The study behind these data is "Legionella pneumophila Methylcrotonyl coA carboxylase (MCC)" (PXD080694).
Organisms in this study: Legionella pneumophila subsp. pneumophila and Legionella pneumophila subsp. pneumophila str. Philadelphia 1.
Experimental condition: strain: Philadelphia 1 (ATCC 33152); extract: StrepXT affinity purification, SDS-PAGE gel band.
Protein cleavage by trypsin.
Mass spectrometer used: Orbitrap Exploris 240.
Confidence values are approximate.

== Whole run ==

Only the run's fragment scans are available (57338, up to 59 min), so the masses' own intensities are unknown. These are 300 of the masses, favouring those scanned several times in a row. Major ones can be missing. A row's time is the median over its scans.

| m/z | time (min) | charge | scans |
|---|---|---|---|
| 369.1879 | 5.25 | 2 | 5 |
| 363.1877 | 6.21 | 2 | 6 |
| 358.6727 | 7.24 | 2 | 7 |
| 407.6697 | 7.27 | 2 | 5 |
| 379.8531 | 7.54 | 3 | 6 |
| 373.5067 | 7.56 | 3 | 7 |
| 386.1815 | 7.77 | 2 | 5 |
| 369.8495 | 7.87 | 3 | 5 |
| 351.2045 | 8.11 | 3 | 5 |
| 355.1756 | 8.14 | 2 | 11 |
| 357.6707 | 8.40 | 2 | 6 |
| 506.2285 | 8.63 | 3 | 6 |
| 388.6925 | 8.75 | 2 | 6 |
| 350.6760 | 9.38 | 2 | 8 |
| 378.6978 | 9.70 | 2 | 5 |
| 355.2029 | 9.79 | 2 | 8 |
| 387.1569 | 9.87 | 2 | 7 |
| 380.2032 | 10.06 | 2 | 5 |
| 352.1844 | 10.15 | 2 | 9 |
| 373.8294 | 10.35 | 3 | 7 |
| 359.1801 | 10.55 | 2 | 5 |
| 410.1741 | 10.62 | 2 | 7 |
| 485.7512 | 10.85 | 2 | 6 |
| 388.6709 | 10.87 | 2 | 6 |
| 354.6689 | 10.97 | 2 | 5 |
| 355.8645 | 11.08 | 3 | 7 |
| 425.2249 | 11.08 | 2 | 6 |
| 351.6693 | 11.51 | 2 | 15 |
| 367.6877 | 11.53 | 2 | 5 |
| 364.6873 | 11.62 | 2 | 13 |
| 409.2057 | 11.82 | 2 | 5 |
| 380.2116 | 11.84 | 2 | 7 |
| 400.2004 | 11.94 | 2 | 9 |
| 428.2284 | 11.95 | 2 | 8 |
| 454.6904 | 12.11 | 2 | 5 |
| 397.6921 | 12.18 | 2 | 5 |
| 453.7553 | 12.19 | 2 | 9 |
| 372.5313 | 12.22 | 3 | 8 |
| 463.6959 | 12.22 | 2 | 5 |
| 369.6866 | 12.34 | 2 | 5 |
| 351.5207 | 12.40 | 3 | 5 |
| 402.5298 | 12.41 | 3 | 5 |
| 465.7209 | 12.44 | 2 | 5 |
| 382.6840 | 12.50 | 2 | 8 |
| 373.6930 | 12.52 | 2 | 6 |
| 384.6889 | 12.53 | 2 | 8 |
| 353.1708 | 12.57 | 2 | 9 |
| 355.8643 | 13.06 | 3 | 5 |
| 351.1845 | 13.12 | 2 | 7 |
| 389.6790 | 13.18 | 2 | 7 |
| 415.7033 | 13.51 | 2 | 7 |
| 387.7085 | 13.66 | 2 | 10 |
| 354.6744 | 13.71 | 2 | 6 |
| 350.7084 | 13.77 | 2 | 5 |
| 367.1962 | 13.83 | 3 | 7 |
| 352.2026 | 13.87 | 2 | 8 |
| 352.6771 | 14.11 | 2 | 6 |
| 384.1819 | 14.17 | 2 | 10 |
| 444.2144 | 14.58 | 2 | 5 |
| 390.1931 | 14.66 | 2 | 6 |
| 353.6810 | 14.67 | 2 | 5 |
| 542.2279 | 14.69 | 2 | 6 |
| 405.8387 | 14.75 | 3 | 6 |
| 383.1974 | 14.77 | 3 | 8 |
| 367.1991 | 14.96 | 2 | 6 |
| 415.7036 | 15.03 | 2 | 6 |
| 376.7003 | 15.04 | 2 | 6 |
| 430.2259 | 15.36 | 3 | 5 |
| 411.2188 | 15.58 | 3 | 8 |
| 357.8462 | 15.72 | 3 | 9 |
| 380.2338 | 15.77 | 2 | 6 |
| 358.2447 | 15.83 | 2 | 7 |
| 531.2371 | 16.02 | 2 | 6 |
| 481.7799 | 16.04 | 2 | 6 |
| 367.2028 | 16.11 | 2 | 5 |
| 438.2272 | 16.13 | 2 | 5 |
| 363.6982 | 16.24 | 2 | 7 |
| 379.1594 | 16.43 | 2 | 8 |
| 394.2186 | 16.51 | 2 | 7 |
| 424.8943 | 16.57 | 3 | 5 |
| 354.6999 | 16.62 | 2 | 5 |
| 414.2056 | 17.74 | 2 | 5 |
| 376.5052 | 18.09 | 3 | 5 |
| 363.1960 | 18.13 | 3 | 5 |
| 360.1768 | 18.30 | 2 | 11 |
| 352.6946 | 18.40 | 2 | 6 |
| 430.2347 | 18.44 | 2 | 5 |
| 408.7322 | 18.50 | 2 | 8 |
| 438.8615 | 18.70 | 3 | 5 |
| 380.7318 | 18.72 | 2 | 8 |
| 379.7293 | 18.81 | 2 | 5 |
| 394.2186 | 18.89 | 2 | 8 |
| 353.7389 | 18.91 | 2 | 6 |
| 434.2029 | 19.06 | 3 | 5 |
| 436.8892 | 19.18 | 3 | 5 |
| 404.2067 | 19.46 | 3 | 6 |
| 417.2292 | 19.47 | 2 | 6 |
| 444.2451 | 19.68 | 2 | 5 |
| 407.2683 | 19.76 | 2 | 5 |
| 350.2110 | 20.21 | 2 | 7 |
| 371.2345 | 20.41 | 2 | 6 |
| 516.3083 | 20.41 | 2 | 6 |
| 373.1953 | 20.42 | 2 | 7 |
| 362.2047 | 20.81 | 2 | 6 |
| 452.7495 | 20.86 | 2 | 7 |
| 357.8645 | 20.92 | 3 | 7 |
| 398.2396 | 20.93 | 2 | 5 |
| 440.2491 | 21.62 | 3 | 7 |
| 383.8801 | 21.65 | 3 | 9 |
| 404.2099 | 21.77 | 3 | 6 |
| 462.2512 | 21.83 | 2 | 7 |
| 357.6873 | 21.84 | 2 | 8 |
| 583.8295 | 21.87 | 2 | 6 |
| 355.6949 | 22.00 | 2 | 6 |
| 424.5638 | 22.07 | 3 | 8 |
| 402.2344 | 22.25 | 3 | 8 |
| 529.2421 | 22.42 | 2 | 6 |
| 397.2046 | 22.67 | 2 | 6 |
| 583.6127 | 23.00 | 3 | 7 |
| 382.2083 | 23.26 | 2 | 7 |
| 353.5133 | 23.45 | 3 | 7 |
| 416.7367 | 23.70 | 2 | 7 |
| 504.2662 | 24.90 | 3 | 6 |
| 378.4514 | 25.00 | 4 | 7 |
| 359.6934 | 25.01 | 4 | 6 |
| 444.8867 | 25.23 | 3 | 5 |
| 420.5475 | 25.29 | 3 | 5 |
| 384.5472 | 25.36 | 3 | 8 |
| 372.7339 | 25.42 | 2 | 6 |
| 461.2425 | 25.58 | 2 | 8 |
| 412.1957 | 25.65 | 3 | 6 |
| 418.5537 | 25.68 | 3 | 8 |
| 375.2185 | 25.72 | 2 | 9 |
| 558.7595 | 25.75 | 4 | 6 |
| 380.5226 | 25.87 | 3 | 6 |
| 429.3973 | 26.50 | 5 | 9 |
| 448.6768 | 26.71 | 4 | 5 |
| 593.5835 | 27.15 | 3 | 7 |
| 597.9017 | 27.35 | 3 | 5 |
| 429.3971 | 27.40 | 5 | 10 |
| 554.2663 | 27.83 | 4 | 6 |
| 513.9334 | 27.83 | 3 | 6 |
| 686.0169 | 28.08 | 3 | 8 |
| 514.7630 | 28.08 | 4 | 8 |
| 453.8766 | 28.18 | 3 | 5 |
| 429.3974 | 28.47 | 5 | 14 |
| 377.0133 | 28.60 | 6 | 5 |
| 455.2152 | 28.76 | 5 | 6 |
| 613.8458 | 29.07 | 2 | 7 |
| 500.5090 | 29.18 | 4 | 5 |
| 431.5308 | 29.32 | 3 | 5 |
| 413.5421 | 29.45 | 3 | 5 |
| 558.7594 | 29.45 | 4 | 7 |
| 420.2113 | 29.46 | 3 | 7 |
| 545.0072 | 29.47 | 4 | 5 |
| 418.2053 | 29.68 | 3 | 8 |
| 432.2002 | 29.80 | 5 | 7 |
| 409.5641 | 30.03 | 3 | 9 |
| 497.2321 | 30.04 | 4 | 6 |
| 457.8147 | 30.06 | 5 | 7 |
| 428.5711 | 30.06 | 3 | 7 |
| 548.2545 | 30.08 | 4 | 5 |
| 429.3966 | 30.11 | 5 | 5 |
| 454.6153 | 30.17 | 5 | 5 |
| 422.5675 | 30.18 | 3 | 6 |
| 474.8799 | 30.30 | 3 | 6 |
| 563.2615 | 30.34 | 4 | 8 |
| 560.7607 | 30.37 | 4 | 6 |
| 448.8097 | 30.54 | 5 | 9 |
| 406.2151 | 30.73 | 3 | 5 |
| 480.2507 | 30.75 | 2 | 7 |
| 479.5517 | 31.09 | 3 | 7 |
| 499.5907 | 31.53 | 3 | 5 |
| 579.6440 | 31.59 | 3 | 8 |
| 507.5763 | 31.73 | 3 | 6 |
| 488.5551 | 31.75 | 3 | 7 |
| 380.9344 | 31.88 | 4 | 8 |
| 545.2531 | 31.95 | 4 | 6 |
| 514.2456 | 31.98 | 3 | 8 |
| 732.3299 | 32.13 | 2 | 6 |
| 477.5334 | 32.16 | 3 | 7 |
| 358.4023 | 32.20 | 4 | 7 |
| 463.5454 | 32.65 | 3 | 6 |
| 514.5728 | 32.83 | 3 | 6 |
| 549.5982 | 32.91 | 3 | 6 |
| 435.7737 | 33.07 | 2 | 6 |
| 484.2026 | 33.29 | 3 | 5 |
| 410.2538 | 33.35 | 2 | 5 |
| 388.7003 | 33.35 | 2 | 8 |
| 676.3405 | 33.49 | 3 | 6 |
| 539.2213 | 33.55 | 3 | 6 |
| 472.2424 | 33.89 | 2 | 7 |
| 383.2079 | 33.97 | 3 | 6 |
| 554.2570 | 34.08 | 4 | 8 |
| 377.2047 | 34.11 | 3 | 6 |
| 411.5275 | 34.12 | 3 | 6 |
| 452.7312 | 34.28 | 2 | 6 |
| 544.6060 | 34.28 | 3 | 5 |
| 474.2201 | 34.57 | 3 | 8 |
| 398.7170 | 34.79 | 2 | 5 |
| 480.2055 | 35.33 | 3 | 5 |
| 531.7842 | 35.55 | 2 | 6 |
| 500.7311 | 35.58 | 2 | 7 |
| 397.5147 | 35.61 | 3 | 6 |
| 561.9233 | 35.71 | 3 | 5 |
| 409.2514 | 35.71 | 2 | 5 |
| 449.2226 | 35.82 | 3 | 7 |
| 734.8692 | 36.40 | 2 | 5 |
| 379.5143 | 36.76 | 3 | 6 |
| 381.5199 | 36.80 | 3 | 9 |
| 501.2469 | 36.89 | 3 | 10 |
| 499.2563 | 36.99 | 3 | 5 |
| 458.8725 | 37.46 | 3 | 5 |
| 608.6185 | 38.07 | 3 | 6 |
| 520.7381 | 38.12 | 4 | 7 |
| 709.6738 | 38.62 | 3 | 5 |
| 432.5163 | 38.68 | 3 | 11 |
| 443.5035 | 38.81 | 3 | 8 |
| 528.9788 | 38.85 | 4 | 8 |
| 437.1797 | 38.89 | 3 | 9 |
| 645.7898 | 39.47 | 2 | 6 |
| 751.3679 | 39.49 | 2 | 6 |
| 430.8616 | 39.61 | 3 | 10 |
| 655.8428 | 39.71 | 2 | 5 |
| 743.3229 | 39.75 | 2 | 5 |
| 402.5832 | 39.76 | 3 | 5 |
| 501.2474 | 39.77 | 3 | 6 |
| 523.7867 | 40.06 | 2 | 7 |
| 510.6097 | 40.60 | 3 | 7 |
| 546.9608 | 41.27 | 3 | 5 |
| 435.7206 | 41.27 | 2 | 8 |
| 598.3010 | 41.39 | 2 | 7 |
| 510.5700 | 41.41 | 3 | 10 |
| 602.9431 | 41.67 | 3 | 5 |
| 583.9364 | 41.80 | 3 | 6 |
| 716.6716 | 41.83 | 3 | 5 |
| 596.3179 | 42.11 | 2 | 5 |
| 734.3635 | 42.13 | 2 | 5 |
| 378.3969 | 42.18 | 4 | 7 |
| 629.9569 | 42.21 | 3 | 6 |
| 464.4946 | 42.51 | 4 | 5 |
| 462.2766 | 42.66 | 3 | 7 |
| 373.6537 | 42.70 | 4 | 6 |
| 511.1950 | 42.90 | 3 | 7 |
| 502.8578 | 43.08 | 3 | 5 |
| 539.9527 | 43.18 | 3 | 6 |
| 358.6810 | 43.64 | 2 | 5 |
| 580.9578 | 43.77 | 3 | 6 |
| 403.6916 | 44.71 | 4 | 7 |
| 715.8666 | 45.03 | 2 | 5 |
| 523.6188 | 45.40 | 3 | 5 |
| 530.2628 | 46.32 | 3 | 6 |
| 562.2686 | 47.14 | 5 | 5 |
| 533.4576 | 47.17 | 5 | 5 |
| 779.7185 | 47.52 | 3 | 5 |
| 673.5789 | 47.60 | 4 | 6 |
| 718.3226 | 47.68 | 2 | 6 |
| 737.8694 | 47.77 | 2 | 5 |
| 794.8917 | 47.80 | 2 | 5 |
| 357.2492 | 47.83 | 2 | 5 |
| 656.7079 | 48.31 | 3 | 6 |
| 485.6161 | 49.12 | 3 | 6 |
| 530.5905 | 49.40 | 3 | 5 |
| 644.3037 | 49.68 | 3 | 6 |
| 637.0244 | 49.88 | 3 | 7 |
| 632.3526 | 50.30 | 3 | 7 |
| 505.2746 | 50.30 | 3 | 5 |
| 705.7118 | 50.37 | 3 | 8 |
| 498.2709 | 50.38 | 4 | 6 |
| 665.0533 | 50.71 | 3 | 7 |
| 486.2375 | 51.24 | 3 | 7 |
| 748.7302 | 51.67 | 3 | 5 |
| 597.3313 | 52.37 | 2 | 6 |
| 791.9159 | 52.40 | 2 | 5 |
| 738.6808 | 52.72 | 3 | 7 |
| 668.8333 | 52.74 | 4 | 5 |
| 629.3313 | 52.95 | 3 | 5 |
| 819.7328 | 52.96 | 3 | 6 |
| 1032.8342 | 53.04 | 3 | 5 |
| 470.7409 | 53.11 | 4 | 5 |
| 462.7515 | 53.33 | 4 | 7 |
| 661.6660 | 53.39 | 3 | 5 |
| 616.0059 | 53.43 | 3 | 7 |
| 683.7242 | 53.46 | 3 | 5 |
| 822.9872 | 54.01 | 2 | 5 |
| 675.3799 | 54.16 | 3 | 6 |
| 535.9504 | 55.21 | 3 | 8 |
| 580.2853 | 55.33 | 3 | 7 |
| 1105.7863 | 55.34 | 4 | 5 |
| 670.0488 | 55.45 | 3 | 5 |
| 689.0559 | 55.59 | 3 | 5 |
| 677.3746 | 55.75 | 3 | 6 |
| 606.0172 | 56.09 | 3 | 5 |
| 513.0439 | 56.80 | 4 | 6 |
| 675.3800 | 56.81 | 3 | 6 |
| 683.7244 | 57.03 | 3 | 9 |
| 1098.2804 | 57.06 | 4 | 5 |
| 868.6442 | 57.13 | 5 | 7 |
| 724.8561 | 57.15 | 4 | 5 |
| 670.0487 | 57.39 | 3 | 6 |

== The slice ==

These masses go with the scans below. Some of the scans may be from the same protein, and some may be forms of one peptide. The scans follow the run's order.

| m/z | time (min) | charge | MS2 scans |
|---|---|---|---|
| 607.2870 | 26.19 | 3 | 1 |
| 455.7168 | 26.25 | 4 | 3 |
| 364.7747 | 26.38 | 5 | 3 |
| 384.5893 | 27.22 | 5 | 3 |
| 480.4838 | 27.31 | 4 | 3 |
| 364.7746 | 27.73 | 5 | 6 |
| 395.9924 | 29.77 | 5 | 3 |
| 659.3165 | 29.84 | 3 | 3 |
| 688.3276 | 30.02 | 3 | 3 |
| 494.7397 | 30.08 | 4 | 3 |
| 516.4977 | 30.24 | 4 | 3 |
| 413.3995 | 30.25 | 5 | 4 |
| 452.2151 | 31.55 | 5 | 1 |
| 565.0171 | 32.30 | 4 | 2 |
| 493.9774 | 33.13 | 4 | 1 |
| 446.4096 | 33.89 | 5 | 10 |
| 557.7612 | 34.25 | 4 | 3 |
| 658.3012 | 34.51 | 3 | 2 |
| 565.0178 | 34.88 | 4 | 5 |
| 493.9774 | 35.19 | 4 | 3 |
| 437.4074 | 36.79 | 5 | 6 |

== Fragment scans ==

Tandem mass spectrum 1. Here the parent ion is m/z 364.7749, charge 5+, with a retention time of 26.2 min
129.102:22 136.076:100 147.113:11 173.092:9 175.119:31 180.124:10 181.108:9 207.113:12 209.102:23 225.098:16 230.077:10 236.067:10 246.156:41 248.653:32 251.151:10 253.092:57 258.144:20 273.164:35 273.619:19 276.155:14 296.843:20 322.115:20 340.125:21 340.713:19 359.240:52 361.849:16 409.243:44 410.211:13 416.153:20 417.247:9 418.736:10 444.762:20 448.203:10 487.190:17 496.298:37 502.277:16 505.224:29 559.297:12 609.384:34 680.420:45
Match: SDHYAENDAHALHLAR
Chance of being right: 0.99
Protein: Propionyl CoA carboxylase beta subunit (lpg1827, Q5ZUH1)
Fragment ions: 175.119 y(1); 246.156 y(2); 359.240 y(3); 180.124 y(3)^2+; 496.298 y(4); 248.653 y(4)^2+; 609.384 y(5); 680.420 y(6); 340.713 y(6)^2+; 409.243 y(7)^2+; 273.164 y(7)^3+; 444.762 y(8)^2+; 296.843 y(8)^3+; 502.277 y(9)^2+; 559.297 y(10)^2+; 340.125 b(3); 322.115 b(3)-18; 181.108 int AH-28; 209.102 int AH; 225.098 int DH-28; 230.077 int ND; 251.151 int LH; 253.092 int DH; 416.153 int DHY; 487.190 int DHYA; 136.076 imm. Y

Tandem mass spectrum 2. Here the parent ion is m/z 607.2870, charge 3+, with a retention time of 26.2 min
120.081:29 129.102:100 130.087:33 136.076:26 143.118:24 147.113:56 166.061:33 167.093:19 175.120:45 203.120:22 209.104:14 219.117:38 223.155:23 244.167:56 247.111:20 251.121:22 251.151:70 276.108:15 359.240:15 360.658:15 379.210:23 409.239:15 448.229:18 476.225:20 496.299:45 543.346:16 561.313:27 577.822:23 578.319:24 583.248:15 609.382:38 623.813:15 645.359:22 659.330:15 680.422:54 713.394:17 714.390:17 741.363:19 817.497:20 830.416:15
The same neutral mass as scan 1, in a different charge state and at about the same time. The peaks in common include that scan's y(1), y(3), y(4), y(5), y(6) and y(7)^2+.
Match: SDHYAENDAHALHLAR
Chance of being right: 0.99
Protein: Propionyl CoA carboxylase beta subunit (lpg1827, Q5ZUH1)
Fragment ions: 175.120 y(1); 359.240 y(3); 496.299 y(4); 609.382 y(5); 680.422 y(6); 409.239 y(7)^2+; 623.813 y(11)^2+; 659.330 y(12)^2+; 136.076 imm. Y

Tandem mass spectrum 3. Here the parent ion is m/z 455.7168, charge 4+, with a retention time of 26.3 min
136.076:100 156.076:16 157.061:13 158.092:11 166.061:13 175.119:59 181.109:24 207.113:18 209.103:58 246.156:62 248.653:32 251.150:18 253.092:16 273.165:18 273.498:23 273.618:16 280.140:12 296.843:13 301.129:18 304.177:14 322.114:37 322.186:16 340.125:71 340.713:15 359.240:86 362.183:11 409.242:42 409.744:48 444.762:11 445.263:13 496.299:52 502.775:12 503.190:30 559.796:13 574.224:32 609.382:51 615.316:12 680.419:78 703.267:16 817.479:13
The same neutral mass as scan 1, at another charge and at about the same time. Recurring here: that scan's y(4)^2+, y(5), y(6), y(6)^2+, y(7)^2+, y(7)^3+, y(8)^2+ and y(8)^3+.
Match: SDHYAENDAHALHLAR
Chance of being right: 0.99
Protein: Propionyl CoA carboxylase beta subunit (lpg1827, Q5ZUH1)
Fragment ions: 175.119 y(1); 246.156 y(2); 359.240 y(3); 496.299 y(4); 248.653 y(4)^2+; 609.382 y(5); 680.419 y(6); 340.713 y(6)^2+; 817.479 y(7); 409.242 y(7)^2+; 273.165 y(7)^3+; 444.762 y(8)^2+; 296.843 y(8)^3+; 340.125 b(3); 503.190 b(4); 574.224 b(5); 703.267 b(6); 158.092 y(1)-17; 322.114 b(3)-18; 181.109 int AH-28; 209.103 int AH; 251.150 int LH; 253.092 int DH; 280.140 int AHA; 301.129 int HY; 322.186 int HAL; 136.076 imm. Y

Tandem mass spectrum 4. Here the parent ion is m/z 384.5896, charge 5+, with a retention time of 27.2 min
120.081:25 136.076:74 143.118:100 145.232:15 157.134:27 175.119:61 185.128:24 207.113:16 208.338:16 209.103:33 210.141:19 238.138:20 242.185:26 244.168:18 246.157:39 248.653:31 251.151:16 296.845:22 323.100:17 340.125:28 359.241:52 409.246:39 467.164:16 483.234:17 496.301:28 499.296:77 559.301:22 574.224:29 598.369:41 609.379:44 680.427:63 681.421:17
Against scan 2, the neutral mass is about 99.07 Da heavier. Recurring here: that scan's y(1), y(3), y(4), y(5), y(6) and y(7)^2+.
Match: VSDHYAENDAHALHLAR
Chance of being right: 0.99
Protein: Propionyl CoA carboxylase beta subunit (lpg1827, Q5ZUH1)
Fragment ions: 175.119 y(1); 246.157 y(2); 359.241 y(3); 496.301 y(4); 248.653 y(4)^2+; 609.379 y(5); 680.427 y(6); 409.246 y(7)^2+; 296.845 y(8)^3+; 559.301 y(10)^2+; 157.134 int AL-28; 185.128 int AL; 209.103 int AH; 251.151 int LH; 340.125 int SDH; 136.076 imm. Y

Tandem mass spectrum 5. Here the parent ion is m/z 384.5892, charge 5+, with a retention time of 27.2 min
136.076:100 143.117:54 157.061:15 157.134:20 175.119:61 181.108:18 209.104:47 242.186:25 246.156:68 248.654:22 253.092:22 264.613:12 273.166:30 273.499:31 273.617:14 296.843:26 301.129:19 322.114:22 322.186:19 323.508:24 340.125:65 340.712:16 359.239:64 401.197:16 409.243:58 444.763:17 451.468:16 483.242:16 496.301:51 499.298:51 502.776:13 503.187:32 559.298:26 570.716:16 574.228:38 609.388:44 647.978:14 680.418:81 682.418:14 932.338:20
Same precursor as scan 4 and at about the same time. Shared peaks include scan 4's y(3), y(4), y(4)^2+, y(5), y(6), y(7)^2+, y(8)^3+ and y(10)^2+.
Match: VSDHYAENDAHALHLAR
Chance of being right: 0.99
Protein: Propionyl CoA carboxylase beta subunit (lpg1827, Q5ZUH1)
Fragment ions: 175.119 y(1); 246.156 y(2); 359.239 y(3); 496.301 y(4); 248.654 y(4)^2+; 609.388 y(5); 680.418 y(6); 340.712 y(6)^2+; 409.243 y(7)^2+; 273.166 y(7)^3+; 444.763 y(8)^2+; 296.843 y(8)^3+; 559.298 y(10)^2+; 181.108 int AH-28; 209.104 int AH; 253.092 int DH; 301.129 int HY; 322.114 int SDH-18; 322.186 int HAL; 340.125 int SDH; 503.187 int SDHY; 136.076 imm. Y; 273.499 y(7)^3+ 13C

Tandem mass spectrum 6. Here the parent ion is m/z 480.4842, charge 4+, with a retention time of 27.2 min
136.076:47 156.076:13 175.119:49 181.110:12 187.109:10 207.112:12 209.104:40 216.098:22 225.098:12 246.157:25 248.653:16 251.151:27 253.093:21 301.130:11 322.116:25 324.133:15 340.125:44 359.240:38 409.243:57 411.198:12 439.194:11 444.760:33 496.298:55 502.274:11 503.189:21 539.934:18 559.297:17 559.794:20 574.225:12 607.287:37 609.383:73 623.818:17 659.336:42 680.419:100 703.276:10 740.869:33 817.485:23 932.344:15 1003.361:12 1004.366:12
The same neutral mass as scan 5, at another charge and at about the same time. Shared peaks include scan 5's y(3), y(4), y(4)^2+, y(5), y(6), y(7)^2+, y(8)^2+ and y(10)^2+.
Match: VSDHYAENDAHALHLAR
Chance of being right: 0.99
Protein: Propionyl CoA carboxylase beta subunit (lpg1827, Q5ZUH1)
Fragment ions: 175.119 y(1); 246.157 y(2); 359.240 y(3); 496.298 y(4); 248.653 y(4)^2+; 609.383 y(5); 680.419 y(6); 817.485 y(7); 409.243 y(7)^2+; 444.760 y(8)^2+; 502.274 y(9)^2+; 559.297 y(10)^2+; 623.818 y(11)^2+; 659.336 y(12)^2+; 740.869 y(13)^2+; 539.934 y(14)^3+; 607.287 y(16)^3+; 187.109 b(2); 439.194 b(4); 411.198 a(4); 181.110 int AH-28; 209.104 int AH; 225.098 int DH-28; 251.151 int LH; 253.093 int DH; 301.130 int HY; 322.116 int SDH-18; 324.133 int DAH; 340.125 int SDH; 503.189 int SDHY; 136.076 imm. Y; 559.794 y(10)^2+ 13C

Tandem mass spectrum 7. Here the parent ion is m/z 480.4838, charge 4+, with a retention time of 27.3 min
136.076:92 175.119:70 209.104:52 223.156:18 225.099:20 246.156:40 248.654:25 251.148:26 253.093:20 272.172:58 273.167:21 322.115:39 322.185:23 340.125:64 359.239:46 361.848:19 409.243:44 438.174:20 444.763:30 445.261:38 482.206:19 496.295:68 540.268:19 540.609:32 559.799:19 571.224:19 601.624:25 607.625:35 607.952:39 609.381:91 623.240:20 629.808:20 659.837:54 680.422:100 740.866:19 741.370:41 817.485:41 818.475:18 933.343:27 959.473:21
The same precursor as scan 6 and at about the same time. The peaks in common include scan 6's y(4), y(4)^2+, y(5), y(6), y(7), y(7)^2+, y(8)^2+ and y(13)^2+.
Match: VSDHYAENDAHALHLAR
Chance of being right: 0.99
Protein: Propionyl CoA carboxylase beta subunit (lpg1827, Q5ZUH1)
Fragment ions: 175.119 y(1); 246.156 y(2); 359.239 y(3); 496.295 y(4); 248.654 y(4)^2+; 609.381 y(5); 680.422 y(6); 817.485 y(7); 409.243 y(7)^2+; 273.167 y(7)^3+; 444.763 y(8)^2+; 740.866 y(13)^2+; 209.104 int AH; 223.156 int LH-28; 225.099 int DH-28; 251.148 int LH; 253.093 int DH; 322.115 int SDH-18; 322.185 int HAL; 340.125 int SDH; 438.174 int NDAH; 136.076 imm. Y

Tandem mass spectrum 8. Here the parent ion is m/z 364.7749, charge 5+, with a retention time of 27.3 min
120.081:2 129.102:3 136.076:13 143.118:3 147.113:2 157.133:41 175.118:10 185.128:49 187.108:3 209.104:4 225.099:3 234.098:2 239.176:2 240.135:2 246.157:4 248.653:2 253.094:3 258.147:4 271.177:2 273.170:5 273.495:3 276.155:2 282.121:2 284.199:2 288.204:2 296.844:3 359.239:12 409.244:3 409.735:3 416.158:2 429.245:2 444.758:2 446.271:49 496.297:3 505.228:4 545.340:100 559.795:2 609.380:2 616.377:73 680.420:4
The same precursor as scan 1. Recurring here: that scan's y(4), y(4)^2+, y(5), y(6), y(7)^2+, y(7)^3+, y(8)^2+ and y(8)^3+.
Match: SDHYAENDAHALHLAR
Chance of being right: 0.90
Protein: Propionyl CoA carboxylase beta subunit (lpg1827, Q5ZUH1)
Fragment ions: 175.118 y(1); 246.157 y(2); 359.239 y(3); 496.297 y(4); 248.653 y(4)^2+; 609.380 y(5); 680.420 y(6); 409.244 y(7)^2+; 273.170 y(7)^3+; 444.758 y(8)^2+; 296.844 y(8)^3+; 136.076 imm. Y

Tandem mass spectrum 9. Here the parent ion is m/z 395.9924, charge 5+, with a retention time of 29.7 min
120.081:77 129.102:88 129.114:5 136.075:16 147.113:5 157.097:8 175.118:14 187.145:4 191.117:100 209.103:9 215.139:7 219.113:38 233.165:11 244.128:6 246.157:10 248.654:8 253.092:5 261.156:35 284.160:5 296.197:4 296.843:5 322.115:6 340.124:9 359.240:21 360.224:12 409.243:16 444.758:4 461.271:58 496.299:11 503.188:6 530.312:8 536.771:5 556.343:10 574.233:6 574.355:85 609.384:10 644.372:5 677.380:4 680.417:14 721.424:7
Relative to scan 4, this peptide measures about 57.01 Da heavier. Recurring here: that scan's y(2), y(3), y(4), y(4)^2+, y(5), y(6), y(7)^2+ and y(8)^3+.
Match: GVSDHYAENDAHALHLAR
Chance of being right: 0.99
Protein: Propionyl CoA carboxylase beta subunit (lpg1827, Q5ZUH1)
Fragment ions: 175.118 y(1); 246.157 y(2); 359.240 y(3); 496.299 y(4); 248.654 y(4)^2+; 609.384 y(5); 680.417 y(6); 409.243 y(7)^2+; 444.758 y(8)^2+; 296.843 y(8)^3+; 157.097 b(2); 244.128 b(3); 129.102 a(2); 322.115 int SDH-18; 340.124 int SDH; 503.188 int SDHY; 129.114 imm. R; 136.075 imm. Y

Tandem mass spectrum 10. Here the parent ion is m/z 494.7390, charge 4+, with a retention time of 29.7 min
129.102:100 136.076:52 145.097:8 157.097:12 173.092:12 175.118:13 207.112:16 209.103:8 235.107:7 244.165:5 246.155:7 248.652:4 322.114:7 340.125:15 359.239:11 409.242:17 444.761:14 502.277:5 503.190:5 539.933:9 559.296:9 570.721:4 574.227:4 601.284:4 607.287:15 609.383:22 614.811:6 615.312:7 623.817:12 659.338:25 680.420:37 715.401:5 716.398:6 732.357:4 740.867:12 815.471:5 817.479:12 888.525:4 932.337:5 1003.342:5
Same neutral mass as scan 9, at another charge and at about the same time. The peaks in common include scan 9's y(1), y(2), y(3), y(4)^2+, y(5), y(6), y(7)^2+ and y(8)^2+.
Match: GVSDHYAENDAHALHLAR
Chance of being right: 0.99
Protein: Propionyl CoA carboxylase beta subunit (lpg1827, Q5ZUH1)
Fragment ions: 175.118 y(1); 246.155 y(2); 359.239 y(3); 248.652 y(4)^2+; 609.383 y(5); 680.420 y(6); 817.479 y(7); 409.242 y(7)^2+; 444.761 y(8)^2+; 502.277 y(9)^2+; 559.296 y(10)^2+; 623.817 y(11)^2+; 659.338 y(12)^2+; 740.867 y(13)^2+; 539.933 y(14)^3+; 607.287 y(16)^3+; 157.097 b(2); 601.284 b(17)^3+; 614.811 y(11)-18^2+; 732.357 y(13)-17^2+; 129.102 a(2); 207.112 int YA-28; 209.103 int AH; 235.107 int YA; 322.114 int SDH-18; 340.125 int SDH; 503.190 int SDHY; 136.076 imm. Y; 615.312 y(11)-18^2+ 13C

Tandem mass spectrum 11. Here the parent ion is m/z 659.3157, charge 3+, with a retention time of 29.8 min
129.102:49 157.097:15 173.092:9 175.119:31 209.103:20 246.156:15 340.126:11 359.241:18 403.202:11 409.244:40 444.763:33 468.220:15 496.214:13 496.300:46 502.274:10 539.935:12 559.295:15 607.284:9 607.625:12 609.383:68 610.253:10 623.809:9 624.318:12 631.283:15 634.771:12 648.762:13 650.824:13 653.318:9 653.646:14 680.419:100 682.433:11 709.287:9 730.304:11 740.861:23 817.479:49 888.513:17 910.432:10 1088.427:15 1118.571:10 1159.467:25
The same neutral mass as scan 9, in a different charge state and at about the same time. Recurring here: scan 9's y(1), y(2), y(3), y(4), y(5), y(6), y(7)^2+ and y(8)^2+.
Match: GVSDHYAENDAHALHLAR
Chance of being right: 0.99
Protein: Propionyl CoA carboxylase beta subunit (lpg1827, Q5ZUH1)
Fragment ions: 175.119 y(1); 246.156 y(2); 359.241 y(3); 496.300 y(4); 609.383 y(5); 680.419 y(6); 817.479 y(7); 409.244 y(7)^2+; 888.513 y(8); 444.763 y(8)^2+; 502.274 y(9)^2+; 559.295 y(10)^2+; 623.809 y(11)^2+; 740.861 y(13)^2+; 910.432 y(16)^2+; 607.284 y(16)^3+; 157.097 b(2); 496.214 b(5); 1088.427 b(10); 1159.467 b(11); 648.762 b(12)^2+; 650.824 y(12)-17^2+; 129.102 a(2); 468.220 a(5); 653.318 precursor-18^3+; 653.646 precursor-17^3+; 209.103 int AH; 340.126 int SDH

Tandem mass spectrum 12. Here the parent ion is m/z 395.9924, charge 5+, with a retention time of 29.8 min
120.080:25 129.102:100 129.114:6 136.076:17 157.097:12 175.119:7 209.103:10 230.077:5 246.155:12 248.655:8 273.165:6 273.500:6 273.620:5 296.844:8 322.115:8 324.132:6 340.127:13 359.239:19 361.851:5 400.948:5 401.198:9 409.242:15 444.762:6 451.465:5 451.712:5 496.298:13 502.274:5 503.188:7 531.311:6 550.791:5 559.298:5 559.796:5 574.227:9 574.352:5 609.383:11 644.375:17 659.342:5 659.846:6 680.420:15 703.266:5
Same precursor as scan 9 and at about the same time. The peaks in common include scan 9's y(3), y(4), y(4)^2+, y(5), y(6), y(7)^2+, y(8)^2+ and y(8)^3+.
Match: GVSDHYAENDAHALHLAR
Chance of being right: 0.99
Protein: Propionyl CoA carboxylase beta subunit (lpg1827, Q5ZUH1)
Fragment ions: 175.119 y(1); 246.155 y(2); 359.239 y(3); 496.298 y(4); 248.655 y(4)^2+; 609.383 y(5); 680.420 y(6); 409.242 y(7)^2+; 273.165 y(7)^3+; 444.762 y(8)^2+; 296.844 y(8)^3+; 502.274 y(9)^2+; 559.298 y(10)^2+; 659.342 y(12)^2+; 157.097 b(2); 550.791 y(10)-17^2+; 129.102 a(2); 209.103 int AH; 230.077 int ND; 322.115 int SDH-18; 324.132 int DAH; 340.127 int SDH; 503.188 int SDHY; 129.114 imm. R; 136.076 imm. Y; 559.796 y(10)^2+ 13C; 659.846 y(12)^2+ 13C

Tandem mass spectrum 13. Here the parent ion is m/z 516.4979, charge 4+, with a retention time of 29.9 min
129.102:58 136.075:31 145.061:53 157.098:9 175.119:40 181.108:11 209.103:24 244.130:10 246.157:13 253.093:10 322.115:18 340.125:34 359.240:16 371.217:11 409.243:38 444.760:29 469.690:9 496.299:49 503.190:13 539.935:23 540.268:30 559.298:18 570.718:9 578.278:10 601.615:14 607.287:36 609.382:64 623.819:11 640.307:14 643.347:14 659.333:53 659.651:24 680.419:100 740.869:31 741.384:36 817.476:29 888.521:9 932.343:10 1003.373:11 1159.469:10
Compared with scan 10, this peptide measures about 87.04 Da heavier. Shared peaks include scan 10's y(7)^2+, y(8)^2+, y(10)^2+, y(11)^2+, y(12)^2+, y(13)^2+, y(14)^3+ and y(16)^3+. Shifted by that mass: scan 10's b(2) to 244.130 (b(3) here).
Match: SGVSDHYAENDAHALHLAR
Chance of being right: 0.99
Protein: Propionyl CoA carboxylase beta subunit (lpg1827, Q5ZUH1)
Fragment ions: 175.119 y(1); 246.157 y(2); 359.240 y(3); 496.299 y(4); 609.382 y(5); 680.419 y(6); 817.476 y(7); 409.243 y(7)^2+; 888.521 y(8); 444.760 y(8)^2+; 559.298 y(10)^2+; 623.819 y(11)^2+; 659.333 y(12)^2+; 740.869 y(13)^2+; 539.935 y(14)^3+; 578.278 y(15)^3+; 607.287 y(16)^3+; 640.307 y(17)^3+; 145.061 b(2); 244.130 b(3); 129.102 int GV-28; 157.098 int GV; 181.108 int AH-28; 209.103 int AH; 253.093 int DH; 322.115 int SDH-18; 340.125 int SDH; 503.190 int SDHY; 136.075 imm. Y; 540.268 y(14)^3+ 13C

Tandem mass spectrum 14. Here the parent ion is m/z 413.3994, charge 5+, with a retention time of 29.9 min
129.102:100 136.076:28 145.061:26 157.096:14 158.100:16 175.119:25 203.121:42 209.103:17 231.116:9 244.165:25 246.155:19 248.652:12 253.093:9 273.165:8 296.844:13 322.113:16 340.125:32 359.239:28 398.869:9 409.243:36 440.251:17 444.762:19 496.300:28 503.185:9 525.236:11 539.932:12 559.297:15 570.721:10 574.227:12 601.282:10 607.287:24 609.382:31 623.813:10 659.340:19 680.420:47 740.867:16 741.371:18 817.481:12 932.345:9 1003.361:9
Same neutral mass as scan 13, in a different charge state and at about the same time. Recurring here: scan 13's y(7)^2+, y(8)^2+, y(10)^2+, y(11)^2+, y(12)^2+, y(13)^2+, y(14)^3+ and y(16)^3+.
Match: SGVSDHYAENDAHALHLAR
Chance of being right: 0.99
Protein: Propionyl CoA carboxylase beta subunit (lpg1827, Q5ZUH1)
Fragment ions: 175.119 y(1); 246.155 y(2); 359.239 y(3); 496.300 y(4); 248.652 y(4)^2+; 609.382 y(5); 680.420 y(6); 817.481 y(7); 409.243 y(7)^2+; 273.165 y(7)^3+; 444.762 y(8)^2+; 296.844 y(8)^3+; 559.297 y(10)^2+; 623.813 y(11)^2+; 659.340 y(12)^2+; 740.867 y(13)^2+; 539.932 y(14)^3+; 607.287 y(16)^3+; 145.061 b(2); 129.102 int GV-28; 157.096 int GV; 209.103 int AH; 253.093 int DH; 322.113 int SDH-18; 340.125 int SDH; 503.185 int SDHY; 136.076 imm. Y; 741.371 y(13)^2+ 13C

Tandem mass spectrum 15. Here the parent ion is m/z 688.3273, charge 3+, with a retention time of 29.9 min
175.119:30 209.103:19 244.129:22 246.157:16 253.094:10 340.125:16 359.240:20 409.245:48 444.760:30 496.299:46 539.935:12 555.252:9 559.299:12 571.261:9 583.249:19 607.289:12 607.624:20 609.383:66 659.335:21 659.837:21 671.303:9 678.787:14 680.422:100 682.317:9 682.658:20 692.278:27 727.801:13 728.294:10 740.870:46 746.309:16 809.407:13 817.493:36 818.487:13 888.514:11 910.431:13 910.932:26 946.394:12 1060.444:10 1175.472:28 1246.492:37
The same neutral mass as scan 14, at another charge and at about the same time. Shared peaks include scan 14's y(6), y(7), y(7)^2+, y(8)^2+, y(10)^2+, y(12)^2+, y(13)^2+ and y(16)^3+.
Match: SGVSDHYAENDAHALHLAR
Chance of being right: 0.99
Protein: Propionyl CoA carboxylase beta subunit (lpg1827, Q5ZUH1)
Fragment ions: 175.119 y(1); 246.157 y(2); 359.240 y(3); 496.299 y(4); 609.383 y(5); 680.422 y(6); 817.493 y(7); 409.245 y(7)^2+; 888.514 y(8); 444.760 y(8)^2+; 559.299 y(10)^2+; 659.335 y(12)^2+; 740.870 y(13)^2+; 809.407 y(14)^2+; 910.431 y(16)^2+; 607.289 y(16)^3+; 244.129 b(3); 583.249 b(6); 746.309 b(7); 946.394 b(9); 1060.444 b(10); 1175.472 b(11); 1246.492 b(12); 692.278 b(13)^2+; 727.801 b(14)^2+; 728.294 b(7)-18; 555.252 a(6); 682.317 precursor-18^3+; 682.658 precursor-17^3+; 209.103 int AH; 253.094 int DH; 340.125 int SDH; 607.624 y(16)^3+ 13C; 659.837 y(12)^2+ 13C; 910.932 y(16)^2+ 13C

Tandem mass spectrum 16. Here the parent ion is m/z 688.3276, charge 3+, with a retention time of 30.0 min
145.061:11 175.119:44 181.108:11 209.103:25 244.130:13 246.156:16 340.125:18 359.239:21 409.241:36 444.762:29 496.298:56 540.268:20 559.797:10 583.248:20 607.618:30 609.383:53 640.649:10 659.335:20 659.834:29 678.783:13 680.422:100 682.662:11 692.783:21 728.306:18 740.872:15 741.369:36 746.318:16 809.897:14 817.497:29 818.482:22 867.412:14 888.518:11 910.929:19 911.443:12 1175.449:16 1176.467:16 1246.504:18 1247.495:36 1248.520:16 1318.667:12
The same neutral mass as scan 14, in a different charge state and at about the same time. The peaks in common include scan 14's y(3), y(4), y(5), y(6), y(7)^2+, y(8)^2+, y(12)^2+ and y(13)^2+.
Match: SGVSDHYAENDAHALHLAR
Chance of being right: 0.99
Protein: Propionyl CoA carboxylase beta subunit (lpg1827, Q5ZUH1)
Fragment ions: 175.119 y(1); 246.156 y(2); 359.239 y(3); 496.298 y(4); 609.383 y(5); 680.422 y(6); 409.241 y(7)^2+; 888.518 y(8); 444.762 y(8)^2+; 659.335 y(12)^2+; 740.872 y(13)^2+; 145.061 b(2); 244.130 b(3); 583.248 b(6); 746.318 b(7); 1175.449 b(11); 1246.504 b(12); 728.306 b(7)-18; 682.662 precursor-17^3+; 181.108 int AH-28; 209.103 int AH; 340.125 int SDH; 659.834 y(12)^2+ 13C

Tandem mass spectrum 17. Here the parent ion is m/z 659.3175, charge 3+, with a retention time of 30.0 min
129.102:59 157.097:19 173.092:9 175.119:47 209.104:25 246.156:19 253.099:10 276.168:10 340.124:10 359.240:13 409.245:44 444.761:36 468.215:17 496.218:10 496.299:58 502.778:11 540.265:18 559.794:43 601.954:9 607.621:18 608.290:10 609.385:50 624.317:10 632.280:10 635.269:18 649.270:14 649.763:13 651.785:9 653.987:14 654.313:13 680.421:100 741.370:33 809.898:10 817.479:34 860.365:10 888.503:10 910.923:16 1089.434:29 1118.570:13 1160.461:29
Same neutral mass as scan 10, in a different charge state and at about the same time. Shared peaks include scan 10's y(1), y(2), y(3), y(5), y(6), y(7), y(7)^2+ and y(8)^2+.
Match: GVSDHYAENDAHALHLAR
Chance of being right: 0.99
Protein: Propionyl CoA carboxylase beta subunit (lpg1827, Q5ZUH1)
Fragment ions: 175.119 y(1); 246.156 y(2); 359.240 y(3); 496.299 y(4); 609.385 y(5); 680.421 y(6); 817.479 y(7); 409.245 y(7)^2+; 444.761 y(8)^2+; 157.097 b(2); 496.218 b(5); 129.102 a(2); 209.104 int AH; 340.124 int SDH

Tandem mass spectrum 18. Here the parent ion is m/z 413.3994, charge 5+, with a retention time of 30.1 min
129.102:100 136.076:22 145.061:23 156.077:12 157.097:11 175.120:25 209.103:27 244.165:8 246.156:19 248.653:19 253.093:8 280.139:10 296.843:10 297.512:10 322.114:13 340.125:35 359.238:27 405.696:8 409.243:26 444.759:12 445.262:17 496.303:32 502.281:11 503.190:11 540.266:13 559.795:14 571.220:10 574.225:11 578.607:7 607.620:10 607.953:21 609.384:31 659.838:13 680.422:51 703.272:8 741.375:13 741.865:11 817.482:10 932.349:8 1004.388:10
The same precursor as scan 14 and at about the same time. The peaks in common include scan 14's y(4), y(4)^2+, y(5), y(6), y(7), y(7)^2+, y(8)^2+ and y(8)^3+.
Match: SGVSDHYAENDAHALHLAR
Chance of being right: 0.99
Protein: Propionyl CoA carboxylase beta subunit (lpg1827, Q5ZUH1)
Fragment ions: 175.120 y(1); 246.156 y(2); 359.238 y(3); 496.303 y(4); 248.653 y(4)^2+; 609.384 y(5); 680.422 y(6); 817.482 y(7); 409.243 y(7)^2+; 444.759 y(8)^2+; 296.843 y(8)^3+; 502.281 y(9)^2+; 145.061 b(2); 129.102 int GV-28; 157.097 int GV; 209.103 int AH; 253.093 int DH; 280.139 int AHA; 322.114 int SDH-18; 340.125 int SDH; 503.190 int SDHY; 136.076 imm. Y

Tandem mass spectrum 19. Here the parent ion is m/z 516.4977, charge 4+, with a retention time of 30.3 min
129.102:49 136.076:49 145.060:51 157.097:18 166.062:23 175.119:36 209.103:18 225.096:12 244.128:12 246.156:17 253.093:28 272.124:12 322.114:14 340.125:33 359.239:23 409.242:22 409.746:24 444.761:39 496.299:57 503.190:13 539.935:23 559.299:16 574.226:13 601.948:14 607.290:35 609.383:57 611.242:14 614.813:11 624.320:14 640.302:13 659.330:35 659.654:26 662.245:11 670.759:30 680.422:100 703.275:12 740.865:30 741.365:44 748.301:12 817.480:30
Same neutral mass as scan 16, in a different charge state and at about the same time. The peaks in common include scan 16's y(3), y(4), y(5), y(6), y(7)^2+, y(8)^2+, y(12)^2+ and y(13)^2+.
Match: SGVSDHYAENDAHALHLAR
Chance of being right: 0.99
Protein: Propionyl CoA carboxylase beta subunit (lpg1827, Q5ZUH1)
Fragment ions: 175.119 y(1); 246.156 y(2); 359.239 y(3); 496.299 y(4); 609.383 y(5); 680.422 y(6); 817.480 y(7); 409.242 y(7)^2+; 444.761 y(8)^2+; 559.299 y(10)^2+; 659.330 y(12)^2+; 740.865 y(13)^2+; 539.935 y(14)^3+; 607.290 y(16)^3+; 640.302 y(17)^3+; 145.060 b(2); 244.128 b(3); 614.813 y(11)-18^2+; 129.102 int GV-28; 157.097 int GV; 209.103 int AH; 225.096 int DH-28; 253.093 int DH; 322.114 int SDH-18; 340.125 int SDH; 503.190 int SDHY; 136.076 imm. Y; 741.365 y(13)^2+ 13C

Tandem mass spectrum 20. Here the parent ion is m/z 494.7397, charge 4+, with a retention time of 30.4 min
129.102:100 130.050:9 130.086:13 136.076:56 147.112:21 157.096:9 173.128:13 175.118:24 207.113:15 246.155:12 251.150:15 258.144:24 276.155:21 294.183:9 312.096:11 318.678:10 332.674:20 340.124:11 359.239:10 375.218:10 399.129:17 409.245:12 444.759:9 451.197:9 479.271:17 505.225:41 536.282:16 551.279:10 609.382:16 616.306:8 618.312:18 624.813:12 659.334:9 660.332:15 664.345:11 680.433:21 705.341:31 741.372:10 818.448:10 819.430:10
Same neutral mass as scan 17, at another charge and at about the same time. Shared peaks include scan 17's b(2), y(1), y(2), y(3), y(5), y(7)^2+ and y(8)^2+.
Match: GVSDHYAENDAHALHLAR
Chance of being right: 0.99
Protein: Propionyl CoA carboxylase beta subunit (lpg1827, Q5ZUH1)
Fragment ions: 175.118 y(1); 246.155 y(2); 359.239 y(3); 609.382 y(5); 409.245 y(7)^2+; 444.759 y(8)^2+; 659.334 y(12)^2+; 157.096 b(2); 479.271 y(4)-17; 129.102 a(2); 251.150 int LH; 340.124 int SDH; 136.076 imm. Y

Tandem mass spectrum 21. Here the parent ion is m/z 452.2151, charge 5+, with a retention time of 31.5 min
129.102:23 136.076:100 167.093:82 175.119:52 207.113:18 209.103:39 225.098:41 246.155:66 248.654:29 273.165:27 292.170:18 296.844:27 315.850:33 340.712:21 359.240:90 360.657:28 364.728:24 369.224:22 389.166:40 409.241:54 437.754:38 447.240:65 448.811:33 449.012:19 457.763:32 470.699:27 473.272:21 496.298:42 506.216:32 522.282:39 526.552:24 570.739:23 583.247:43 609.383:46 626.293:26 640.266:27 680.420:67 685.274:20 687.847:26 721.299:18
Match: unknown

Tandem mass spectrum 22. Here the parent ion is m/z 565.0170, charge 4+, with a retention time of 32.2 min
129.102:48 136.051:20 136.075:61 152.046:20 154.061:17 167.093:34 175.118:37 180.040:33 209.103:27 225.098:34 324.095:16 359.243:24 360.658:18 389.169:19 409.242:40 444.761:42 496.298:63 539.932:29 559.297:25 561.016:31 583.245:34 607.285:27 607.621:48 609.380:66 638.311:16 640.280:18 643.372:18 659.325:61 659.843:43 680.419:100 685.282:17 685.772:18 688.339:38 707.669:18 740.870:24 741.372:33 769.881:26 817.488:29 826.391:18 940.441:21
Against scan 13, this peptide measures about 194.08 Da heavier. The peaks in common include scan 13's y(4), y(5), y(6), y(7), y(7)^2+, y(8)^2+, y(10)^2+ and y(13)^2+.
Match: HSGVSDH[+57.0215]YAENDAHALHLAR
Chance of being right: 0.65
Close rivals: something else (0.35)
Protein: Propionyl CoA carboxylase beta subunit (lpg1827, Q5ZUH1), if the peptide is right
Fragment ions: 175.118 y(1); 359.243 y(3); 496.298 y(4); 609.380 y(5); 680.419 y(6); 817.488 y(7); 409.242 y(7)^2+; 444.761 y(8)^2+; 559.297 y(10)^2+; 740.870 y(13)^2+; 225.098 b(2); 583.245 b(6); 389.169 b(7)^2+; 209.103 int AH; 136.075 imm. Y; 741.372 y(13)^2+ 13C

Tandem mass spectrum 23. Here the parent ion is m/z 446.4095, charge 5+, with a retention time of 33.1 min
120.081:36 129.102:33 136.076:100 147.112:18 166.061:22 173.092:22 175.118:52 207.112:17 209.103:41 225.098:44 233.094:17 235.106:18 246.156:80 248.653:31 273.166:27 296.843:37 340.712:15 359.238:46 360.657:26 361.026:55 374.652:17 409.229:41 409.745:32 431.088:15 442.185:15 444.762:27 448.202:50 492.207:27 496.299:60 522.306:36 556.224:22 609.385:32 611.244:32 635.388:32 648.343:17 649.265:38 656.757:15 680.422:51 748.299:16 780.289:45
Match: [+27.9949]-HSGVSDHYAENDAHALHLAR
Chance of being right: 0.40
Close rivals: HSGVS[+27.9949]DHYAENDAHALHLAR (0.40); something else (0.20)
Protein: Propionyl CoA carboxylase beta subunit (lpg1827, Q5ZUH1), if the peptide is right
Fragment ions, taking the likeliest candidate: 175.118 y(1); 246.156 y(2); 359.238 y(3); 496.299 y(4); 248.653 y(4)^2+; 609.385 y(5); 680.422 y(6); 340.712 y(6)^2+; 273.166 y(7)^3+; 444.762 y(8)^2+; 296.843 y(8)^3+; 166.061 b(1); 611.244 b(6); 748.299 b(7); 374.652 b(7)^2+; 556.224 b(10)^2+; 225.098 a(2); 207.112 int YA-28; 209.103 int AH; 235.106 int YA; 136.076 imm. Y

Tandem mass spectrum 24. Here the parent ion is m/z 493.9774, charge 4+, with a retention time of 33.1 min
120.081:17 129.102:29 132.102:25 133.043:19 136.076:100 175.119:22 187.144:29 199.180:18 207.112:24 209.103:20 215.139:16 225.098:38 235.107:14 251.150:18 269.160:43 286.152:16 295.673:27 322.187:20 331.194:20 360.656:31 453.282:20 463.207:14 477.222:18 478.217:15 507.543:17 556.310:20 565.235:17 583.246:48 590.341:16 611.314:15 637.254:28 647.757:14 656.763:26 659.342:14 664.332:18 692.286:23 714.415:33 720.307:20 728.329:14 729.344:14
Match: HSGVSDHYAENDAHALHL
Chance of being right: 0.90
Protein: Propionyl CoA carboxylase beta subunit (lpg1827, Q5ZUH1)
Fragment ions: 132.102 y(1); 269.160 y(2); 453.282 y(4); 590.341 y(5); 295.673 y(5)^2+; 331.194 y(6)^2+; 225.098 b(2); 583.246 b(6); 720.307 b(7); 360.656 b(7)^2+; 656.763 b(12)^2+; 692.286 b(13)^2+; 507.543 b(14)^3+; 251.150 y(2)-18; 565.235 b(6)-18; 647.757 b(12)-18^2+; 207.112 int YA-28; 209.103 int AH; 235.107 int YA; 322.187 int HAL; 136.076 imm. Y

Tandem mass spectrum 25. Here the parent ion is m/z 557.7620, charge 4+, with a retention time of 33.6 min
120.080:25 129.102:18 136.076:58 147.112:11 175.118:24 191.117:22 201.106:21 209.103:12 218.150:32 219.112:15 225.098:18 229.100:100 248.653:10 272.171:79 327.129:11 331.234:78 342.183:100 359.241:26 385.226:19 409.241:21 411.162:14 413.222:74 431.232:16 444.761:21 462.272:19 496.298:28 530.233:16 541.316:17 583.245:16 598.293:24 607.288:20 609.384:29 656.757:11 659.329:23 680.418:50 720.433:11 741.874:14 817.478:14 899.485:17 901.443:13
Match: none found

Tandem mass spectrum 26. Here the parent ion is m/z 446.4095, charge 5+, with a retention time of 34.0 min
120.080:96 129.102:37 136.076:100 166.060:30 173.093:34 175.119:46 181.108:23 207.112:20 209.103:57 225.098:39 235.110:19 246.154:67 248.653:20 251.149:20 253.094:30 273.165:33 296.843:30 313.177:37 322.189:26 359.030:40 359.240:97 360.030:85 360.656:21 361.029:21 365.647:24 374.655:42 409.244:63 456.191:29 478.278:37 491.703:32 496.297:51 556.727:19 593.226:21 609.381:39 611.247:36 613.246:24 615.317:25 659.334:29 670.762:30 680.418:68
Match: [+27.9949]-HSGVSDHYAENDAHALHLAR
Chance of being right: 0.30
Close rivals: HSGVS[+27.9949]DHYAENDAHALHLAR (0.30); HS[+27.9949]GVSDHYAENDAHALHLAR (0.25); something else (0.15)
Protein: Propionyl CoA carboxylase beta subunit (lpg1827, Q5ZUH1)
Fragment ions, taking the likeliest candidate: 175.119 y(1); 246.154 y(2); 359.240 y(3); 496.297 y(4); 248.653 y(4)^2+; 609.381 y(5); 680.418 y(6); 409.244 y(7)^2+; 273.165 y(7)^3+; 296.843 y(8)^3+; 659.334 y(12)^2+; 166.060 b(1); 253.094 b(2); 611.247 b(6); 374.655 b(7)^2+; 456.191 b(8)^2+; 491.703 b(9)^2+; 613.246 b(11)^2+; 670.762 b(12)^2+; 593.226 b(6)-18; 365.647 b(7)-18^2+; 225.098 a(2); 181.108 int AH-28; 209.103 int AH; 251.149 int LH; 322.189 int HAL; 136.076 imm. Y

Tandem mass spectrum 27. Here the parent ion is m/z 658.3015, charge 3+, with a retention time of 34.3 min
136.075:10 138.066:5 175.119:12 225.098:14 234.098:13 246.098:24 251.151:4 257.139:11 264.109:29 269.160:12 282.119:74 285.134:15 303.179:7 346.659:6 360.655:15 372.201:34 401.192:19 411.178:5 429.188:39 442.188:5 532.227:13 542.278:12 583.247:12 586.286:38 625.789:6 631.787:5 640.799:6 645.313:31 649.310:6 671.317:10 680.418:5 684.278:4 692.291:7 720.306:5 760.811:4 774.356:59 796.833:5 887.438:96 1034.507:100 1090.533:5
The same neutral mass as scan 24, at another charge. The peaks in common include scan 24's b(2), b(6), b(7), b(7)^2+ and y(2).
Match: HSGVSDHYAENDAHALHL
Chance of being right: 0.90
Protein: Propionyl CoA carboxylase beta subunit (lpg1827, Q5ZUH1)
Fragment ions: 269.160 y(2); 1090.533 y(10); 225.098 b(2); 282.119 b(3); 583.247 b(6); 720.306 b(7); 360.655 b(7)^2+; 442.188 b(8)^2+; 760.811 b(14)^2+; 251.151 y(2)-18; 264.109 b(3)-18; 136.075 imm. Y

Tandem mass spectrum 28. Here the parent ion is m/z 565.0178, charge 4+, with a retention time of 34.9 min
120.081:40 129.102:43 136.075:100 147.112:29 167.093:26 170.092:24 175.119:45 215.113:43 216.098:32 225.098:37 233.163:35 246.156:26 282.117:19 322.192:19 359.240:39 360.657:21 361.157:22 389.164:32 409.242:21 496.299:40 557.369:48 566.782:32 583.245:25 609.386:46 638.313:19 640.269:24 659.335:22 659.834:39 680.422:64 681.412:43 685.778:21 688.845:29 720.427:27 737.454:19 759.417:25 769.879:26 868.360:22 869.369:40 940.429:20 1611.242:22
Match: HSGVSDH[+57.0215]YAENDAHALHLAR
Chance of being right: 0.30
Close rivals: HSGVSD[+57.0215]HYAENDAHALHLAR (0.20); H[+57.0215]SGVSDHYAENDAHALHLAR (0.05); something else (0.45)
Protein: Propionyl CoA carboxylase beta subunit (lpg1827, Q5ZUH1), if the peptide is right
Fragment ions, taking the likeliest candidate: 175.119 y(1); 246.156 y(2); 359.240 y(3); 496.299 y(4); 609.386 y(5); 680.422 y(6); 409.242 y(7)^2+; 659.335 y(12)^2+; 225.098 b(2); 282.117 b(3); 583.245 b(6); 389.164 b(7)^2+; 136.075 imm. Y

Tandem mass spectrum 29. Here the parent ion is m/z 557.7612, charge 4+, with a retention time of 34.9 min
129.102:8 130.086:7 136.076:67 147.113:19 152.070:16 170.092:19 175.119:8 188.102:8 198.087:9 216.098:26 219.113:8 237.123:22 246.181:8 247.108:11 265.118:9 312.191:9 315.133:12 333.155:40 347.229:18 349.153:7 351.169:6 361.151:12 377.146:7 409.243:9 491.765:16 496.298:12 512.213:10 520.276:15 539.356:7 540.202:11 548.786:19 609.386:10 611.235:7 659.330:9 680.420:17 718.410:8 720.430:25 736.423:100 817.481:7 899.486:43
Match: HS[+27.9949]GVSDHYAENDAHALHLAR
Chance of being right: 0.15
Close rivals: HSGVS[+27.9949]DHYAENDAHALHLAR (0.15); [+27.9949]-HSGVSDHYAENDAHALHLAR (0.05); something else (0.65)
Protein: Propionyl CoA carboxylase beta subunit (lpg1827, Q5ZUH1), if the peptide is right
Fragment ions, taking the likeliest candidate: 175.119 y(1); 496.298 y(4); 609.386 y(5); 680.420 y(6); 817.481 y(7); 409.243 y(7)^2+; 659.330 y(12)^2+; 611.235 b(6); 136.076 imm. Y

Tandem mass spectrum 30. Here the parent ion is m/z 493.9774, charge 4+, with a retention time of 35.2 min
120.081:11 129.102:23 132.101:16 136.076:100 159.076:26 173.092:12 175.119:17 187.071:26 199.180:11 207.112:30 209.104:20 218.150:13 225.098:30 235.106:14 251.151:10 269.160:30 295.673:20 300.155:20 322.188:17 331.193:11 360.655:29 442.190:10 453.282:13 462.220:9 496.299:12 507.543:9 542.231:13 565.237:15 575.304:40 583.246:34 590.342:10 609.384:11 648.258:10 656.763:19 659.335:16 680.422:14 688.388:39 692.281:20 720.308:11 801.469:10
Same precursor as scan 24, but 2 min later. The peaks in common include that scan's b(13)^2+, b(14)^3+, y(1), y(2), y(4), y(5), y(5)^2+ and y(6)^2+.
Match: HSGVSDHYAENDAHALHL
Chance of being right: 0.99
Protein: Propionyl CoA carboxylase beta subunit (lpg1827, Q5ZUH1)
Fragment ions: 132.101 y(1); 269.160 y(2); 453.282 y(4); 590.342 y(5); 295.673 y(5)^2+; 331.193 y(6)^2+; 225.098 b(2); 583.246 b(6); 720.308 b(7); 360.655 b(7)^2+; 442.190 b(8)^2+; 542.231 b(10)^2+; 656.763 b(12)^2+; 692.281 b(13)^2+; 507.543 b(14)^3+; 251.151 y(2)-18; 565.237 b(6)-18; 648.258 b(12)-17^2+; 159.076 int DA-28; 187.071 int DA; 207.112 int YA-28; 209.104 int AH; 235.106 int YA; 322.188 int HAL; 136.076 imm. Y

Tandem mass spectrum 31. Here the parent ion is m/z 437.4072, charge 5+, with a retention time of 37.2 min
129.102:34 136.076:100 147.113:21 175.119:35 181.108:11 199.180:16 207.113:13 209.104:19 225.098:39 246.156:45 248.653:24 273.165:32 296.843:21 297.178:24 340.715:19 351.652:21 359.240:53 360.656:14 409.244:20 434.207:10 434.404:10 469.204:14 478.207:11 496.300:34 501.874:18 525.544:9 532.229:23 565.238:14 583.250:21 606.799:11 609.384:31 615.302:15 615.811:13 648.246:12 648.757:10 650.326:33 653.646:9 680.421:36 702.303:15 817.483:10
Against scan 13, this peptide measures about 120.04 Da heavier. The peaks in common include scan 13's y(1), y(2), y(3), y(4), y(5), y(6), y(7) and y(7)^2+.
Match: HSGVSDHYAEN[-17.0265]DAHALHLAR
Chance of being right: 0.70
Close rivals: something else (0.30)
Protein: Propionyl CoA carboxylase beta subunit (lpg1827, Q5ZUH1), if the peptide is right
Fragment ions: 175.119 y(1); 246.156 y(2); 359.240 y(3); 496.300 y(4); 248.653 y(4)^2+; 609.384 y(5); 680.421 y(6); 340.715 y(6)^2+; 817.483 y(7); 409.244 y(7)^2+; 273.165 y(7)^3+; 296.843 y(8)^3+; 615.302 y(11)^2+; 653.646 y(18)^3+; 225.098 b(2); 583.250 b(6); 360.656 b(7)^2+; 648.246 b(12)^2+; 501.874 b(14)^3+; 525.544 b(15)^3+; 606.799 y(11)-17^2+; 565.238 b(6)-18; 702.303 b(7)-18; 351.652 b(7)-18^2+; 181.108 int AH-28; 209.104 int AH; 136.076 imm. Y

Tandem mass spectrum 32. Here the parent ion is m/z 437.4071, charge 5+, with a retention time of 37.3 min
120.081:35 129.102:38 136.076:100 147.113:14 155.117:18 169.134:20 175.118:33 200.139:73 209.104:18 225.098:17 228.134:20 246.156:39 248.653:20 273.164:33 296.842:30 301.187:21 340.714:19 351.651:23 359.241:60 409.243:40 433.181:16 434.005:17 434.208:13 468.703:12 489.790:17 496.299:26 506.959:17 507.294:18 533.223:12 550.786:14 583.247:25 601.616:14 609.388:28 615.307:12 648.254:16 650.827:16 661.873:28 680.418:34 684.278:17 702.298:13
Compared with scan 13, the neutral mass is about 120.04 Da heavier. The peaks in common include scan 13's y(1), y(2), y(3), y(4), y(5), y(6) and y(7)^2+.
Match: HSGVSDHYAEN[-17.0265]DAHALHLAR
Chance of being right: 0.70
Close rivals: something else (0.30)
Protein: Propionyl CoA carboxylase beta subunit (lpg1827, Q5ZUH1), if the peptide is right
Fragment ions: 175.118 y(1); 246.156 y(2); 359.241 y(3); 496.299 y(4); 248.653 y(4)^2+; 609.388 y(5); 680.418 y(6); 340.714 y(6)^2+; 409.243 y(7)^2+; 273.164 y(7)^3+; 296.842 y(8)^3+; 550.786 y(10)^2+; 615.307 y(11)^2+; 650.827 y(12)^2+; 601.616 y(16)^3+; 225.098 b(2); 583.247 b(6); 648.254 b(12)^2+; 702.298 b(7)-18; 351.651 b(7)-18^2+; 433.181 b(8)-18^2+; 468.703 b(9)-18^2+; 533.223 b(10)-18^2+; 434.005 precursor-17^5+; 209.104 int AH; 136.076 imm. Y; 434.208 precursor-17^5+ 13C

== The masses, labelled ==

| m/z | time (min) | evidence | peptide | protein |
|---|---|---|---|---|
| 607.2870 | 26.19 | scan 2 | SDHYAENDAHALHLAR | Propionyl CoA carboxylase beta subunit (Q5ZUH1) |
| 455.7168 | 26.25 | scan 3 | SDHYAENDAHALHLAR | Propionyl CoA carboxylase beta subunit (Q5ZUH1) |
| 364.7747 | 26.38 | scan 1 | SDHYAENDAHALHLAR | Propionyl CoA carboxylase beta subunit (Q5ZUH1) |
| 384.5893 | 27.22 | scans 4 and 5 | VSDHYAENDAHALHLAR | Propionyl CoA carboxylase beta subunit (Q5ZUH1) |
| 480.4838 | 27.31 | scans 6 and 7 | VSDHYAENDAHALHLAR | Propionyl CoA carboxylase beta subunit (Q5ZUH1) |
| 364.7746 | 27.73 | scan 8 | SDHYAENDAHALHLAR | Propionyl CoA carboxylase beta subunit (Q5ZUH1) |
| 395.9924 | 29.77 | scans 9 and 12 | GVSDHYAENDAHALHLAR | Propionyl CoA carboxylase beta subunit (Q5ZUH1) |
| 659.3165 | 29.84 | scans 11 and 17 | GVSDHYAENDAHALHLAR | Propionyl CoA carboxylase beta subunit (Q5ZUH1) |
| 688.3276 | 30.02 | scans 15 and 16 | SGVSDHYAENDAHALHLAR | Propionyl CoA carboxylase beta subunit (Q5ZUH1) |
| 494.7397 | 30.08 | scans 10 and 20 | GVSDHYAENDAHALHLAR | Propionyl CoA carboxylase beta subunit (Q5ZUH1) |
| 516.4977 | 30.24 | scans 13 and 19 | SGVSDHYAENDAHALHLAR | Propionyl CoA carboxylase beta subunit (Q5ZUH1) |
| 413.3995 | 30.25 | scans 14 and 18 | SGVSDHYAENDAHALHLAR | Propionyl CoA carboxylase beta subunit (Q5ZUH1) |
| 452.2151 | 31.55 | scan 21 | unlabelled | - |
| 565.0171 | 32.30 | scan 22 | HSGVSDH[+57.0215]YAENDAHALHLAR (uncertain) | Propionyl CoA carboxylase beta subunit (Q5ZUH1), if the peptide is right |
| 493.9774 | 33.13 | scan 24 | HSGVSDHYAENDAHALHL | Propionyl CoA carboxylase beta subunit (Q5ZUH1) |
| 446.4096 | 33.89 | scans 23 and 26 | [+27.9949]-HSGVSDHYAENDAHALHLAR (only a guess) | Propionyl CoA carboxylase beta subunit (Q5ZUH1), if the peptide is right |
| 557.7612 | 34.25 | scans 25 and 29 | HS[+27.9949]GVSDHYAENDAHALHLAR (only a guess) | Propionyl CoA carboxylase beta subunit (Q5ZUH1), if the peptide is right |
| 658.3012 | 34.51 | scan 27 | HSGVSDHYAENDAHALHL | Propionyl CoA carboxylase beta subunit (Q5ZUH1) |
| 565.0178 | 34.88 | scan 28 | HSGVSDH[+57.0215]YAENDAHALHLAR (only a guess) | Propionyl CoA carboxylase beta subunit (Q5ZUH1), if the peptide is right |
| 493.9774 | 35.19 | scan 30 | HSGVSDHYAENDAHALHL | Propionyl CoA carboxylase beta subunit (Q5ZUH1) |
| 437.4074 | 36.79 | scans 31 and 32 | HSGVSDHYAEN[-17.0265]DAHALHLAR (uncertain) | Propionyl CoA carboxylase beta subunit (Q5ZUH1), if the peptide is right |

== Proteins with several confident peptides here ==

- Scans 1, 2, 3, 4, 5, 6, 7, 8, 9, 10, 11, 12, 13, 14, 15, 16, 17, 18, 19, 20, 24, 26, 27 and 30: 6 peptides of Propionyl CoA carboxylase beta subunit (lpg1827, Q5ZUH1). These scans cover residues 241-260 of its 535 residues. Scans 22, 23, 28, 29, 31 and 32 may belong here too.